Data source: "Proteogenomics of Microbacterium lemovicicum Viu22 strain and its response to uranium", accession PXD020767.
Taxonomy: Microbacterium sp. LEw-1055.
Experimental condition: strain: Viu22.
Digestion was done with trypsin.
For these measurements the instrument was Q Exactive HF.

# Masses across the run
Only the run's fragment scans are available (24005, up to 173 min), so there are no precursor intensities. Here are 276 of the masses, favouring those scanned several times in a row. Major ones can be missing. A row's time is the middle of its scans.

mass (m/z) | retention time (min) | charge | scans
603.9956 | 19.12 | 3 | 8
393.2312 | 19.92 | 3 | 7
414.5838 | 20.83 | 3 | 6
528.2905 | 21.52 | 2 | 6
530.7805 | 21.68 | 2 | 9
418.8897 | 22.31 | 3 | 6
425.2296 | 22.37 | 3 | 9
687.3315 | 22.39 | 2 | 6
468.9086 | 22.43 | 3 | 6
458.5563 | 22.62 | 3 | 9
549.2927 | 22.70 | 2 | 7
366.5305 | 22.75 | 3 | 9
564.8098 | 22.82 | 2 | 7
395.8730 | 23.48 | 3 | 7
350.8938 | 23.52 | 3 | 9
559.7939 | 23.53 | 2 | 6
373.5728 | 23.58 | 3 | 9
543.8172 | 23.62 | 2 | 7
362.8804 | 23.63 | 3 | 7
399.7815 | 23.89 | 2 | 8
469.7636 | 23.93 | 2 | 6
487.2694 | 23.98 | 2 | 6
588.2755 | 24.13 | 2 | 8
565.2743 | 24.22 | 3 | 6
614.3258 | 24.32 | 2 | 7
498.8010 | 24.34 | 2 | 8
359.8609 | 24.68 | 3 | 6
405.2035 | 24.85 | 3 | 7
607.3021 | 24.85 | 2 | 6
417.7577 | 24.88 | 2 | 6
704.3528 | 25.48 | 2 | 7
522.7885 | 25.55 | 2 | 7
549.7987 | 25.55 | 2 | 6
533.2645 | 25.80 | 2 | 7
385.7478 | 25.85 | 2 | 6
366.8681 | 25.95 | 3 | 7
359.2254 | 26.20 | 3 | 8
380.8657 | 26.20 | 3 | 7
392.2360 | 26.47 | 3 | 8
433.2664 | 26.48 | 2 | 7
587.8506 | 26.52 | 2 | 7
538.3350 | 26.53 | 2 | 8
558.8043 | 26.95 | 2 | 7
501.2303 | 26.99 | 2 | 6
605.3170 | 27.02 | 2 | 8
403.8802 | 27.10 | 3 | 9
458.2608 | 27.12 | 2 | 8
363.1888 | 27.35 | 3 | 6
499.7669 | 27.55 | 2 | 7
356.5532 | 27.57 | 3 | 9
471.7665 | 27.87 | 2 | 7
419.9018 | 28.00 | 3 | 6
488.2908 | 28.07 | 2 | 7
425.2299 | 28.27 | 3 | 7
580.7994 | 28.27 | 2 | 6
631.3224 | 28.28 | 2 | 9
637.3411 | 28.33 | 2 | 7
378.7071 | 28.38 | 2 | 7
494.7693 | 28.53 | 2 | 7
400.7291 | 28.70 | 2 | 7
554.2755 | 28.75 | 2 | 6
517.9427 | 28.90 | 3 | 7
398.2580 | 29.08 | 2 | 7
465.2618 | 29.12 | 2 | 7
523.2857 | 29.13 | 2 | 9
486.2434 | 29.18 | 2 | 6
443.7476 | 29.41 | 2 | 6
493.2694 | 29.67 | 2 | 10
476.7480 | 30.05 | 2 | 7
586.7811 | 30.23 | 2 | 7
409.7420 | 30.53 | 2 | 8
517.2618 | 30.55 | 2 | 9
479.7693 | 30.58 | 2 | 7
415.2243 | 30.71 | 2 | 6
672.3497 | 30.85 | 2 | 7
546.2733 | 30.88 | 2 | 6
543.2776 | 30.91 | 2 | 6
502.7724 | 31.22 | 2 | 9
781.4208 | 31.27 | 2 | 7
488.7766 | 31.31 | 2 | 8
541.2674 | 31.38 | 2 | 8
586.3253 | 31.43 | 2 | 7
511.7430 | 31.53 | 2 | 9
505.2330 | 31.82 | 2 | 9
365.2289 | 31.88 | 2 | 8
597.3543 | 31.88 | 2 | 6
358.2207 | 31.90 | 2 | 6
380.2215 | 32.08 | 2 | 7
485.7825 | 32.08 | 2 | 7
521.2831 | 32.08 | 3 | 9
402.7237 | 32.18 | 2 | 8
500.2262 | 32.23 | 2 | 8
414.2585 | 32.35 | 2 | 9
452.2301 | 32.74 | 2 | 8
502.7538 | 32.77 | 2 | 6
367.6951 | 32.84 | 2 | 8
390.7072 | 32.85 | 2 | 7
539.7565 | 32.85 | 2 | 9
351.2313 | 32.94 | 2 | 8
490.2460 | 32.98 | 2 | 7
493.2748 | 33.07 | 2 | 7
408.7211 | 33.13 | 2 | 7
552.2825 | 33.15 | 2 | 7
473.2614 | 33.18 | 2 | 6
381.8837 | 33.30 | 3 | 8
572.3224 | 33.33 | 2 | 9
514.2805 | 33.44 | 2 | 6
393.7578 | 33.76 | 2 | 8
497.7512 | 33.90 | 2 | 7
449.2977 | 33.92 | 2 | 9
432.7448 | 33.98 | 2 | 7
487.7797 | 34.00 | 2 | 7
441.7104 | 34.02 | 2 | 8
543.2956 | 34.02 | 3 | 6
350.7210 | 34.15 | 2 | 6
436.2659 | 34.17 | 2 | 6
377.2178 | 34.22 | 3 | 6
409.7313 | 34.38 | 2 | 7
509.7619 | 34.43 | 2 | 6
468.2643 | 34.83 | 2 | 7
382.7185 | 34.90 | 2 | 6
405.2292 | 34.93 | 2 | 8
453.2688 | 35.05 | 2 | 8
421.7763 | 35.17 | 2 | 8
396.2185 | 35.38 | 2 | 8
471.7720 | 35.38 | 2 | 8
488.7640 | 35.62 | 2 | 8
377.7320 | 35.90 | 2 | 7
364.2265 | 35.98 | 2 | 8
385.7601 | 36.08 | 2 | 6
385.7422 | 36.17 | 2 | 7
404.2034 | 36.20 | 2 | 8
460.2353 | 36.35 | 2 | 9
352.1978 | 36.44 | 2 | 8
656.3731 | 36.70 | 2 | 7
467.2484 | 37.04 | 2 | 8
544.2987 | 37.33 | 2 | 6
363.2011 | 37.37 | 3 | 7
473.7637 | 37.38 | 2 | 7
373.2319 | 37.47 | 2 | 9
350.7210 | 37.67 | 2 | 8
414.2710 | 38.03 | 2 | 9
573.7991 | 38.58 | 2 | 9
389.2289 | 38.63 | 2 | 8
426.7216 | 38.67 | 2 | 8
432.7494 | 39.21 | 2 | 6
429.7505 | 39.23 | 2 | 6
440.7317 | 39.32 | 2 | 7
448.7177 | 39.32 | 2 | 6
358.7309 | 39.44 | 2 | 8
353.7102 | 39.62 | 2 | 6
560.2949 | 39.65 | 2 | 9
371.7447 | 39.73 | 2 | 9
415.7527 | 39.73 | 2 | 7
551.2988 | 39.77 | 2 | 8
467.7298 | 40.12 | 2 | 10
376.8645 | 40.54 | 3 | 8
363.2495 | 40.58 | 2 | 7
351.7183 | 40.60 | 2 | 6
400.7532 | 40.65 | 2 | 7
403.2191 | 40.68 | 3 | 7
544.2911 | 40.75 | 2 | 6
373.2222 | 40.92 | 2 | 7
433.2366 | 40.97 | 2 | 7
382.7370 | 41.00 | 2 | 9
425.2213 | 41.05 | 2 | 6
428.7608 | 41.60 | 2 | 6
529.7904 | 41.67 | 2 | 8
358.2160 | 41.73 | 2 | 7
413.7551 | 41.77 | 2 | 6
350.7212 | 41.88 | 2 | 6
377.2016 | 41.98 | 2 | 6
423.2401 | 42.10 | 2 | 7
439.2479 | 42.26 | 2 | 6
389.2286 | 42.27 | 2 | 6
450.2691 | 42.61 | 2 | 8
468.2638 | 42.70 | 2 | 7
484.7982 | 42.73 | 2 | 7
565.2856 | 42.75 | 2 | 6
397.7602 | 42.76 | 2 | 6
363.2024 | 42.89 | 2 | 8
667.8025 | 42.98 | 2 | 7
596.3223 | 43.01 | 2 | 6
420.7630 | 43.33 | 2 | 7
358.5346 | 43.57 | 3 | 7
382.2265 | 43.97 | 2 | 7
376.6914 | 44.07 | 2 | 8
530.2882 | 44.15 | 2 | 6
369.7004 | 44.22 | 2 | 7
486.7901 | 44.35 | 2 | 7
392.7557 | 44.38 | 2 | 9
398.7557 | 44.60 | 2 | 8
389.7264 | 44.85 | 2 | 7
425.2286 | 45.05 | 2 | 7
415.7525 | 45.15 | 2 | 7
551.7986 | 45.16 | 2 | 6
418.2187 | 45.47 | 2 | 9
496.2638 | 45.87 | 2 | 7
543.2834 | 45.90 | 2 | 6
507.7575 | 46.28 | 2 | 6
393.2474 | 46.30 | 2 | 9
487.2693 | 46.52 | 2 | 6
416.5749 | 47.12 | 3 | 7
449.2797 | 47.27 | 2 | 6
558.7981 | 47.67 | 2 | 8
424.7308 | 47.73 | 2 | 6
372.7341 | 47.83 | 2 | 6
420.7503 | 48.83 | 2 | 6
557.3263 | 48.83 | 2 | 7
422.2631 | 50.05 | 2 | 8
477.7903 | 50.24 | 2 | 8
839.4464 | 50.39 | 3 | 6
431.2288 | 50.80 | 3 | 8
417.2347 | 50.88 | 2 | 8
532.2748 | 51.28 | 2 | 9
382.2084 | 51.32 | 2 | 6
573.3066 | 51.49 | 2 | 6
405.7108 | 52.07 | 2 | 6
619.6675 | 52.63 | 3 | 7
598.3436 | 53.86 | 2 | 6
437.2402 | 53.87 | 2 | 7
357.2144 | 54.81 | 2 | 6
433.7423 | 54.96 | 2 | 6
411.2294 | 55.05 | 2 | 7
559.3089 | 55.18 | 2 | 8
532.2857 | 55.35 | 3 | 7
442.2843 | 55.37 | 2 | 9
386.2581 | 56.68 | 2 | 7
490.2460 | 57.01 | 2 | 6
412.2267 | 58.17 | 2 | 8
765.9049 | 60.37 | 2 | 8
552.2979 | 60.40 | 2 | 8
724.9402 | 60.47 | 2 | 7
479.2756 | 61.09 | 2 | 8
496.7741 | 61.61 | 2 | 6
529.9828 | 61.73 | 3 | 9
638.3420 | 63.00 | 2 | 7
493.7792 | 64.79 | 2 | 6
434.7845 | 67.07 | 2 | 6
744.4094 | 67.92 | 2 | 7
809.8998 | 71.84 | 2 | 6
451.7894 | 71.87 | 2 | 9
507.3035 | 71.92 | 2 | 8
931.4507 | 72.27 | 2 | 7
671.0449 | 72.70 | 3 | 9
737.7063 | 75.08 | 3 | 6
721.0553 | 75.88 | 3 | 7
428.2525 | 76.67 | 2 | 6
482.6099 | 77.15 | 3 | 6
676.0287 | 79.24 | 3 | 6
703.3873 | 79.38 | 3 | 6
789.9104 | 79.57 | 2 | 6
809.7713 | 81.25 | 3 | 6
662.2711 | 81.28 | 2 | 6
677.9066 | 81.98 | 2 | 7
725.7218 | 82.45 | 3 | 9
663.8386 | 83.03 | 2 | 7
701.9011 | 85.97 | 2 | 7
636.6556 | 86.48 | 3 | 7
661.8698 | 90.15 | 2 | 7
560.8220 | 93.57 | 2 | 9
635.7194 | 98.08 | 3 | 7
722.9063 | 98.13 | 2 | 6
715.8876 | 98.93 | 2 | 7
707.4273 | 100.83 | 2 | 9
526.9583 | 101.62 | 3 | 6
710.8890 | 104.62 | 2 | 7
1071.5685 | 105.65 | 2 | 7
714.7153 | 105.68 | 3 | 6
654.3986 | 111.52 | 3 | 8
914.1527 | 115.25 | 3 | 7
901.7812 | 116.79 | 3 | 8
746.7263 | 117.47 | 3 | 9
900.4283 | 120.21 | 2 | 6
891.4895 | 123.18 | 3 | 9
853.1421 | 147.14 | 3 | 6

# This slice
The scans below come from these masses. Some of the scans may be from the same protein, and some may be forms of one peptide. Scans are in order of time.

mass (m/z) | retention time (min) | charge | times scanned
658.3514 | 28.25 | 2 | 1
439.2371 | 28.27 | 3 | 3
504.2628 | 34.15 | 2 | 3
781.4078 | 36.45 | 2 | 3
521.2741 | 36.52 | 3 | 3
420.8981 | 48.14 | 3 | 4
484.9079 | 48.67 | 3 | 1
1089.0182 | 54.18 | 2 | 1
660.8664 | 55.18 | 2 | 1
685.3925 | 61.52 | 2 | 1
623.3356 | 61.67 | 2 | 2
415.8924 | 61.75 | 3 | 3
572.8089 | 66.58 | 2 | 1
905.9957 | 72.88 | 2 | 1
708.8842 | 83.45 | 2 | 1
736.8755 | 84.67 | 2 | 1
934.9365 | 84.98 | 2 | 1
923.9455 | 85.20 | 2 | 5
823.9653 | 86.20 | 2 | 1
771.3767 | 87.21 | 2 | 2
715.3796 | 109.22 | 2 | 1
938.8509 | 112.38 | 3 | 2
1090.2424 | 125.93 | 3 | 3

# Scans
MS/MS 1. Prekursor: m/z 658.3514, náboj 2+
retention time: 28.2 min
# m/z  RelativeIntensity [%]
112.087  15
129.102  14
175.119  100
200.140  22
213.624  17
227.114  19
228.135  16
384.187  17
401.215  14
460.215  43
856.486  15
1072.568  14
Proposed sequence: SRTDLQTLPER, high
Fragment annotation: R-NH3 immonium (112.09), y1+ (175.12), b2-NH3+ (227.11), y3-NH3+ (384.19), y3+ (401.22), b4+ (460.22), y7+ (856.49), y9+ (1072.57)

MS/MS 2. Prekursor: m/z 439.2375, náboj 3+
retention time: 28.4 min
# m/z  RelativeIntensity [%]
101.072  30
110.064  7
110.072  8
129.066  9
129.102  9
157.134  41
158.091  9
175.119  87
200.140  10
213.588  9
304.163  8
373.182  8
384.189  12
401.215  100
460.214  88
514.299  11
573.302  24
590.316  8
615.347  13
The same neutral mass as scan 1, in a different charge state and at about the same time. Recurring here: scan 1's b4+, y1+ and y3+.
Proposed sequence: SRTDLQTLPER, very high
Fragment annotation: Q immonium (101.07), y1-NH3+ (158.09), y1+ (175.12), y2+ (304.16), RTD internal (373.18), y3-NH3+ (384.19), y3+ (401.22), b4+ (460.21), y4+ (514.30), b5+ (573.30), y5+ (615.35)

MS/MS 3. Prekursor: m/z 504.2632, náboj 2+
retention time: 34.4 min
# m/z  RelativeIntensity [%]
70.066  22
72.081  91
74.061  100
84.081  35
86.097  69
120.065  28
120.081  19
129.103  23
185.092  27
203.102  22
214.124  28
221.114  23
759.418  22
Proposed sequence: LRTEMGVTT, high
Fragment annotation: V immonium (72.08), T immonium (74.06), L/I immonium (86.10), y1+ (120.07), y2-H2O+ (203.10), y2+ (221.11)

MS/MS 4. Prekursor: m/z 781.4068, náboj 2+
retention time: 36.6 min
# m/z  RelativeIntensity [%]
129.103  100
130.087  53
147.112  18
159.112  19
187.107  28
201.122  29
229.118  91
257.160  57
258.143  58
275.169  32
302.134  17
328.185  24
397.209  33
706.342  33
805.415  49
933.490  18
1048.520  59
Proposed sequence: LDVSVDKVSGSAEQK, very high
Fragment annotation: y1-H2O+ (129.10), y1-NH3+ (130.09), y1+ (147.11), VS-CO internal (159.11), VS internal (187.11), a2+ (201.12), b2+ (229.12), y2-H2O+ (257.16), y2-NH3+ (258.14), y2+ (275.17), DVS internal (302.13), b3+ (328.19), b4-H2O+ (397.21), y7+ (706.34), y9+ (933.49), y10+ (1048.52)

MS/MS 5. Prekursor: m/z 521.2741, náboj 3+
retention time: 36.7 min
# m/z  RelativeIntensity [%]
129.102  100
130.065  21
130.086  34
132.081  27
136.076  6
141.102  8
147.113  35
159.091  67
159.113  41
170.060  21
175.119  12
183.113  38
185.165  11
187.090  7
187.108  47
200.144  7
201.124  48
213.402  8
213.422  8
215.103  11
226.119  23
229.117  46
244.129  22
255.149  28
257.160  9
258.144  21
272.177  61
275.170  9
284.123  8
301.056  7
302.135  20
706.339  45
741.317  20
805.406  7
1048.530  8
The same neutral mass as scan 4, in a different charge state and at about the same time. The peaks in common include scan 4's b2+, y1+, y2+, y7+ and y10+.
Proposed sequence: LDVSVDKVSGSAEQK, high
Fragment annotation: y1-H2O+ (129.10), y1-NH3+ (130.09), y1+ (147.11), a2+ (201.12), VSG-H2O internal (226.12), b2+ (229.12), VSG internal (244.13), y2-H2O+ (257.16), y2-NH3+ (258.14), y2+ (275.17), DVS-H2O internal (284.12), DVS internal (302.14), y7+ (706.34), y8+ (805.41), y10+ (1048.53)

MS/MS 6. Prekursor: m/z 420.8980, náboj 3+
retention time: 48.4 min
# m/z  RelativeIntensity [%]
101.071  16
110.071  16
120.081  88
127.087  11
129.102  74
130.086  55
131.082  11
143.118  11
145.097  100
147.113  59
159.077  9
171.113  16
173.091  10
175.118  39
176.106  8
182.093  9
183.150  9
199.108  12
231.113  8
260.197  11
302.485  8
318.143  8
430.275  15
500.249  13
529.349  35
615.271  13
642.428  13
Proposed sequence: unidentified

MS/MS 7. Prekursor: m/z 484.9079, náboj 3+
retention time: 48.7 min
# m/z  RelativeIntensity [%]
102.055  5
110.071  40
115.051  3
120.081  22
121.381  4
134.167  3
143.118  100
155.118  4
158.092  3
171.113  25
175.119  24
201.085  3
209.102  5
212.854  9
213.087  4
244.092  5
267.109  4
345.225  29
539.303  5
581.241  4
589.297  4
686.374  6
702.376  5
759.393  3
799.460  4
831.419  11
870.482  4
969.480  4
Proposed sequence: GLGGEAHELEDGIR, high
Fragment annotation: E immonium (102.06), H immonium (110.07), GG internal (115.05), a2+ (143.12), y1-NH3+ (158.09), b2+ (171.11), y1+ (175.12), EA internal (201.09), AH internal (209.10), GGE internal (244.09), HE internal (267.11), y3+ (345.23), y5+ (589.30), y6+ (702.38), y7+ (831.42)

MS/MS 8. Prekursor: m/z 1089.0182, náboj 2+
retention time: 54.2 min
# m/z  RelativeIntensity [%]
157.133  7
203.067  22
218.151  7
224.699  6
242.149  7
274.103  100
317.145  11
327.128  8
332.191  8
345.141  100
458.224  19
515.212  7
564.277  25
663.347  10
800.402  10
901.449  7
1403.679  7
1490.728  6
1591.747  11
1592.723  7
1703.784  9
Proposed sequence: SDAAIQTSGGTTWTHVTMNAK, very high
Fragment annotation: b2+ (203.07), y2+ (218.15), IQ internal (242.15), b3+ (274.10), a4+ (317.15), b4-H2O+ (327.13), y3+ (332.19), b4+ (345.14), b5+ (458.22), y5+ (564.28), y6+ (663.35), y7+ (800.40), y8+ (901.45), y13+ (1403.68), y14+ (1490.73), y15+ (1591.75)

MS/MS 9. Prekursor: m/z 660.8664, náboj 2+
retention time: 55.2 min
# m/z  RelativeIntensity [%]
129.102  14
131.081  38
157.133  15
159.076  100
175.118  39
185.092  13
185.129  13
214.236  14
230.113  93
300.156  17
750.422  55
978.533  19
Proposed sequence: SAALDLGKYNIR, high
Fragment annotation: a2+ (131.08), AL-CO internal (157.13), b2+ (159.08), y1+ (175.12), AL internal (185.13), b3+ (230.11), ALD internal (300.16), y6+ (750.42), y8+ (978.53)

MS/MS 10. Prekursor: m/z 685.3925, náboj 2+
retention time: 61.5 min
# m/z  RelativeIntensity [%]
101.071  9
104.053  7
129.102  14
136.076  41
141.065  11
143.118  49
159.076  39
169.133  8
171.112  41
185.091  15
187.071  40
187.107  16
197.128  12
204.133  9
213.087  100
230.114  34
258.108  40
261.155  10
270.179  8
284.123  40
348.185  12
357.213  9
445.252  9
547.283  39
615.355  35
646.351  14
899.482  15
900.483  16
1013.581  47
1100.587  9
Proposed sequence: GIVSPTTVGIAAAGR, high
Fragment annotation: a2+ (143.12), b2+ (171.11), b3+ (270.18), b4+ (357.21), y5+ (445.25), y7+ (615.36), y10-NH3+ (899.48), y10-NH3+ iso1 (900.48), y11+ (1013.58), y12+ (1100.59)
Likely also present: ADAMSADSPVTQYAVAQSGGK (3+, m/z 685.32): b2+ (187.07), y2+ (204.13), b3+ (258.11), y3+ (261.16), y4+ (348.19), y6+ (547.28), y7+ (646.35)

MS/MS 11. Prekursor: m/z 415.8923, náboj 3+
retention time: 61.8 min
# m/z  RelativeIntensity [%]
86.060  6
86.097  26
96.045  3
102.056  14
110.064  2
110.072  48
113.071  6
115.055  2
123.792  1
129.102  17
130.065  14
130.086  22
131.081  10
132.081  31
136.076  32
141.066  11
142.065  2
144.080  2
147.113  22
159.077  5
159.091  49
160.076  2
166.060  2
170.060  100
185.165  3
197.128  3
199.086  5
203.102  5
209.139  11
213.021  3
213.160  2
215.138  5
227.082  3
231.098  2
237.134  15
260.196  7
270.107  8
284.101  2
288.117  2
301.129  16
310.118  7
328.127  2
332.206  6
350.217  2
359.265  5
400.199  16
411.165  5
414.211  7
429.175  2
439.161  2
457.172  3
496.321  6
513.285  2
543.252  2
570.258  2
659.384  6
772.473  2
Proposed sequence: WGTEIYHVLK, very high
Fragment annotation: L/I immonium (86.10), E immonium (102.06), H immonium (110.07), y1-H2O+ (129.10), y1-NH3+ (130.09), Y immonium (136.08), y1+ (147.11), W immonium (159.09), y2+ (260.20), GTE-H2O internal (270.11), GTE internal (288.12), HVL internal (350.22), y3+ (359.27), YHV internal (400.20), IYH internal (414.21), y4+ (496.32), EIYH internal (543.25), y5+ (659.38), y6+ (772.47)

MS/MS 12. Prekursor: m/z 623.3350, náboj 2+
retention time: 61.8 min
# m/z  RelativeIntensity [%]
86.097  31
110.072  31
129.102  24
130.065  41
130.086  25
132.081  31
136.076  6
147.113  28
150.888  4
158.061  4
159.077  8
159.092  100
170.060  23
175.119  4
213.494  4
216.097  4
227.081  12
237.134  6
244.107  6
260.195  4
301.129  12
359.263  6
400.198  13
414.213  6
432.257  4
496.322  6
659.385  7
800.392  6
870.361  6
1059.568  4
The same neutral mass as scan 11, at another charge and at about the same time. Recurring here: that scan's y1+, y2+, y3+, y4+ and y5+.
Proposed sequence: WGTEIYHVLK, very high
Fragment annotation: L/I immonium (86.10), H immonium (110.07), y1-H2O+ (129.10), y1-NH3+ (130.09), Y immonium (136.08), y1+ (147.11), GT internal (159.08), W immonium (159.09), HV internal (237.13), b2+ (244.11), y2+ (260.20), YH internal (301.13), y3+ (359.26), YHV internal (400.20), IYH internal (414.21), y4+ (496.32), y5+ (659.39), y9+ (1059.57)

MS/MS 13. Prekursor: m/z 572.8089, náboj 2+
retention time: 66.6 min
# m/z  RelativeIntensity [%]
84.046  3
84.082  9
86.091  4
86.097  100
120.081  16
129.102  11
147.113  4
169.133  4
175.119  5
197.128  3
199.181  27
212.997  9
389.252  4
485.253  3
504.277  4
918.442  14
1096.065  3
Proposed sequence: IIGNGWDLTR, moderate; LIGNGWDLTR, very low
I/L variants: identical fragment masses.
Protein: Threonine--tRNA ligase (thrS, A0A147F646, Microbacterium testaceum)
Fragment annotation for the leading candidate: L/I immonium (86.10), y1+ (175.12), a2+ (199.18), y3+ (389.25), y4+ (504.28), y8+ (918.44)

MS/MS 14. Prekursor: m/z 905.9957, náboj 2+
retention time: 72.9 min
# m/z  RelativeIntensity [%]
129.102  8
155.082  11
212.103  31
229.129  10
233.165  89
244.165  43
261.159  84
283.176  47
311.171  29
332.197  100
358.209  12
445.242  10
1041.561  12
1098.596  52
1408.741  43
Proposed sequence: FIAAPGGVGGLGNAALSNPK, high
Fragment annotation: y1-H2O+ (129.10), PG internal (155.08), NP internal (212.10), a2+ (233.17), y2+ (244.17), b2+ (261.16), PGGV internal (311.17), b3+ (332.20), y3+ (358.21), y4+ (445.24), y11+ (1041.56), y12+ (1098.60), y16+ (1408.74)

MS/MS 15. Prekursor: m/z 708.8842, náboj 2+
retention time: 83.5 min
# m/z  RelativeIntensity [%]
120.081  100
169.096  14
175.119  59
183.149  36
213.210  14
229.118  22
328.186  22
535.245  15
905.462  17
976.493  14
Proposed sequence: IDVLANNAGGIFGR, high
Fragment annotation: F immonium (120.08), y1+ (175.12), b2+ (229.12), b3+ (328.19), y9+ (905.46), y10+ (976.49)

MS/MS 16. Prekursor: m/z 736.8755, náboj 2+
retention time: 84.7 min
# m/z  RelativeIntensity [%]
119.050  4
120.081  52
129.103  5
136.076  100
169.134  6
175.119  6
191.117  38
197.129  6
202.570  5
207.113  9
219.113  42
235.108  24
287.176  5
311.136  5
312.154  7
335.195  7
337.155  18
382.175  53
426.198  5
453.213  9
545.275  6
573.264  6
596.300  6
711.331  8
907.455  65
Proposed sequence: AFYALPVDNFSTK, very high
Protein: DNA polymerase I (polA, A0A4Y3QL70, Microbacterium testaceum)
Fragment annotation: F immonium (120.08), y1-H2O+ (129.10), Y immonium (136.08), PV-CO internal (169.13), a2+ (191.12), PV internal (197.13), YA-CO internal (207.11), b2+ (219.11), YA internal (235.11), FY internal (311.14), PVD internal (312.15), y3+ (335.20), b3+ (382.18), PVDN internal (426.20), b4+ (453.21), PVDNF internal (573.26), y5+ (596.30), y6+ (711.33), y8+ (907.46)

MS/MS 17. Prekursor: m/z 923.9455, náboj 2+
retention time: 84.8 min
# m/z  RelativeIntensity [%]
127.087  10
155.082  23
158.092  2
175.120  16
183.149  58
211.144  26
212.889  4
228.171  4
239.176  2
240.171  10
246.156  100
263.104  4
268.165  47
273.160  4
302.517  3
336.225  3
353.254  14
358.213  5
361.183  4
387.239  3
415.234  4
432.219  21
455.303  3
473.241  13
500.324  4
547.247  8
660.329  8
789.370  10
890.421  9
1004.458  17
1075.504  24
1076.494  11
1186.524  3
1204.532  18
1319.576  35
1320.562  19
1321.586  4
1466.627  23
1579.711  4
Proposed sequence: LGPLFDEANTELDADAR, very high
Fragment annotation: GP-CO internal (127.09), GP internal (155.08), y1-NH3+ (158.09), y1+ (175.12), PL-CO internal (183.15), PL internal (211.14), a3+ (240.17), y2+ (246.16), FD internal (263.10), b3+ (268.17), PLF internal (358.21), y3+ (361.18), GPLF internal (415.23), y4+ (432.22), PLFD internal (473.24), y5+ (547.25), y6+ (660.33), y7+ (789.37), y8+ (890.42), y9+ (1004.46), y10+ (1075.50), y11-H2O+ (1186.52), y11+ (1204.53), y12+ (1319.58), y13+ (1466.63), y14+ (1579.71)

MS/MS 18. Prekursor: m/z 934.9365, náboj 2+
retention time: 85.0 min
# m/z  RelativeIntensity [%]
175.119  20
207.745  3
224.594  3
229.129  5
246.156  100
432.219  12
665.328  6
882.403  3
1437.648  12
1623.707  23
Proposed sequence: LGPLFDEANTELDADAR plus a sodium ion in place of a proton (+21.982 Da), site not determined, low
Fragment annotation: y1+ (175.12), y2-NH3+ (229.13), y2+ (246.16), y4+ (432.22), b6+ (665.33), b13+ (1437.65), b15+ (1623.71)

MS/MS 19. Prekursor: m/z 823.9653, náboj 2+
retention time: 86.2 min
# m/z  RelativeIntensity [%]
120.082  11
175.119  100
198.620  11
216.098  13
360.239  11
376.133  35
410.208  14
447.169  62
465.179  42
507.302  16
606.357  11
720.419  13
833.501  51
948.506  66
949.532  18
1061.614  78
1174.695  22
Proposed sequence: LGTNSLLDINVFGKR, very high
Protein: Succinate dehydrogenase flavoprotein subunit (NS220_07595, A0A147EXT3, Microbacterium testaceum)
Fragment annotation: F immonium (120.08), y1+ (175.12), TN internal (216.10), y3+ (360.24), y4+ (507.30), y6+ (720.42), y7+ (833.50), y9+ (1061.61), y10+ (1174.70)

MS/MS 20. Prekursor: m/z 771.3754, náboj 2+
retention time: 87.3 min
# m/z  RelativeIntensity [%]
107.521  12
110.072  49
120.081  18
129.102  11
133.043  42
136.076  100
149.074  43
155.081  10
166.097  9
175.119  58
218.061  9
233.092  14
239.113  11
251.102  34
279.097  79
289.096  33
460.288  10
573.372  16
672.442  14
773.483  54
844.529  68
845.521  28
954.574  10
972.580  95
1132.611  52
Proposed sequence: YDMC(cam)GAATVLSVVR, very high
Fragment annotation: C(cam) immonium (133.04), Y immonium (136.08), y1+ (175.12), C(cam)G internal (218.06), a2+ (251.10), b2+ (279.10), C(cam)GA internal (289.10), y4+ (460.29), y5+ (573.37), y6+ (672.44), y7+ (773.48), y8+ (844.53), y10-H2O+ (954.57), y10+ (972.58), y11+ (1132.61)

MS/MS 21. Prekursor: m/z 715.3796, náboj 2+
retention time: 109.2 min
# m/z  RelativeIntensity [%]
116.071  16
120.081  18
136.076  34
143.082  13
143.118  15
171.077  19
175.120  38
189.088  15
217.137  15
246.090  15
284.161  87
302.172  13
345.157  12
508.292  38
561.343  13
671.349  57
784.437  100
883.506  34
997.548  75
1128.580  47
Proposed sequence: STLMNVLYGLYR, very high
Fragment annotation: Y immonium (136.08), b2-H2O+ (171.08), y1+ (175.12), b2+ (189.09), MN internal (246.09), b3-H2O+ (284.16), b3+ (302.17), MNV internal (345.16), y4+ (508.29), y5+ (671.35), y6+ (784.44), y7+ (883.51), y8+ (997.55), y9+ (1128.58)

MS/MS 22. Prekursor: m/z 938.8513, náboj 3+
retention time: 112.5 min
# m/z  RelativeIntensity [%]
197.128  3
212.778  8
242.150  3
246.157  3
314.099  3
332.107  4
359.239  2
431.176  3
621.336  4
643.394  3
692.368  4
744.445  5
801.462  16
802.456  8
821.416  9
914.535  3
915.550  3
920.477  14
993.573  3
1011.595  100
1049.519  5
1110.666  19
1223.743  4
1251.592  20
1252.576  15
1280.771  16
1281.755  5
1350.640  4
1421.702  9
Proposed sequence: AVAEHLAEVESDVALGIVPLGTGNLLAR, very high
Fragment annotation: VP internal (197.13), b3+ (242.15), y2+ (246.16), ESD-H2O internal (314.10), ESD internal (332.11), y3+ (359.24), VESD internal (431.18), b6+ (621.34), y6+ (643.39), b7+ (692.37), y7+ (744.45), y8+ (801.46), b8+ (821.42), y9+ (914.54), b9+ (920.48), y10-H2O+ (993.57), y10+ (1011.60), b10+ (1049.52), y11+ (1110.67), y12+ (1223.74), b12+ (1251.59), y13+ (1280.77), b13+ (1350.64), b14+ (1421.70)

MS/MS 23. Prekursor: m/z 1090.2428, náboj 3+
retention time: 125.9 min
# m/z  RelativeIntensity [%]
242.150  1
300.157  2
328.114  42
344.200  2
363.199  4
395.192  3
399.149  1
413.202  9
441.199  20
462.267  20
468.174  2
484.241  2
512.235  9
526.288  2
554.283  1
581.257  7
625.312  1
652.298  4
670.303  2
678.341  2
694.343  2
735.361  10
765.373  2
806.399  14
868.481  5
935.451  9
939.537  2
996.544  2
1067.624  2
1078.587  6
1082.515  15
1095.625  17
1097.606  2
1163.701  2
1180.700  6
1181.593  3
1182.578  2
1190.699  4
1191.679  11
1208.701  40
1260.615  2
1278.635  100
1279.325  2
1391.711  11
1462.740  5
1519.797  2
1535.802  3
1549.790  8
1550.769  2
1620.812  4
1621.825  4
Proposed sequence: QLLDRLEAGVLPDDIASALPVFEAGTDVSTR, very high
Fragment annotation: b2+ (242.15), DIA internal (300.16), PDD internal (328.11), PVF internal (344.20), y3+ (363.20), y8-NH3++ (395.19), LPDD internal (441.20), y4+ (462.27), PDDIA internal (512.24), y6+ (678.34), y7+ (735.36), y8+ (806.40), b7+ (868.48), y9+ (935.45), b8+ (939.54), b9+ (996.54), a10+ (1067.62), b10-NH3+ (1078.59), y10+ (1082.52), b10+ (1095.63), a11+ (1180.70), y11+ (1181.59), b11-H2O+ (1190.70), b11-NH3+ (1191.68), b11+ (1208.70), y12-H2O+ (1260.62), y12+ (1278.64), y13+ (1391.71), y14+ (1462.74), b14+ (1535.80), y15+ (1549.79), y16+ (1620.81), y16+ iso1 (1621.83)

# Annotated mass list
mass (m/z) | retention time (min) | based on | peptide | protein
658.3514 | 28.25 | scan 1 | SRTDLQTLPER | -
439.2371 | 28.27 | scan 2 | SRTDLQTLPER | -
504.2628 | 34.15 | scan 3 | LRTEMGVTT | -
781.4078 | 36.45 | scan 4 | LDVSVDKVSGSAEQK | -
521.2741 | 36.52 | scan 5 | LDVSVDKVSGSAEQK | -
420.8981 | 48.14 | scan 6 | unknown | -
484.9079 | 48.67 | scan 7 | GLGGEAHELEDGIR | -
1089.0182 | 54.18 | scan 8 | SDAAIQTSGGTTWTHVTMNAK | -
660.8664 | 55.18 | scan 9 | SAALDLGKYNIR | -
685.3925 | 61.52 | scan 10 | GIVSPTTVGIAAAGR | -
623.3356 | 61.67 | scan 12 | WGTEIYHVLK | -
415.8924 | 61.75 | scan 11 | WGTEIYHVLK | -
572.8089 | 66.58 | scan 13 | IIGNGWDLTR (I or L uncertain) | thrS
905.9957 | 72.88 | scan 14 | FIAAPGGVGGLGNAALSNPK | -
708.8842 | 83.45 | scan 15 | IDVLANNAGGIFGR | -
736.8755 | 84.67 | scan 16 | AFYALPVDNFSTK | polA
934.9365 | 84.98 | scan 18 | LGPLFDEANTELDADAR and a sodium ion in place of a proton (+21.982 Da), position not fixed by the fragments (only a guess) | -
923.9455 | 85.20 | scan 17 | LGPLFDEANTELDADAR | -
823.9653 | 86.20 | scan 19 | LGTNSLLDINVFGKR | Succinate dehydrogenase flavoprotein subunit (A0A147EXT3)
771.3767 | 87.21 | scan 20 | YDMC(cam)GAATVLSVVR | -
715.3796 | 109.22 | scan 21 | STLMNVLYGLYR | -
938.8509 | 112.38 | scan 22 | AVAEHLAEVESDVALGIVPLGTGNLLAR | -
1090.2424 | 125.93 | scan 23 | QLLDRLEAGVLPDDIASALPVFEAGTDVSTR | -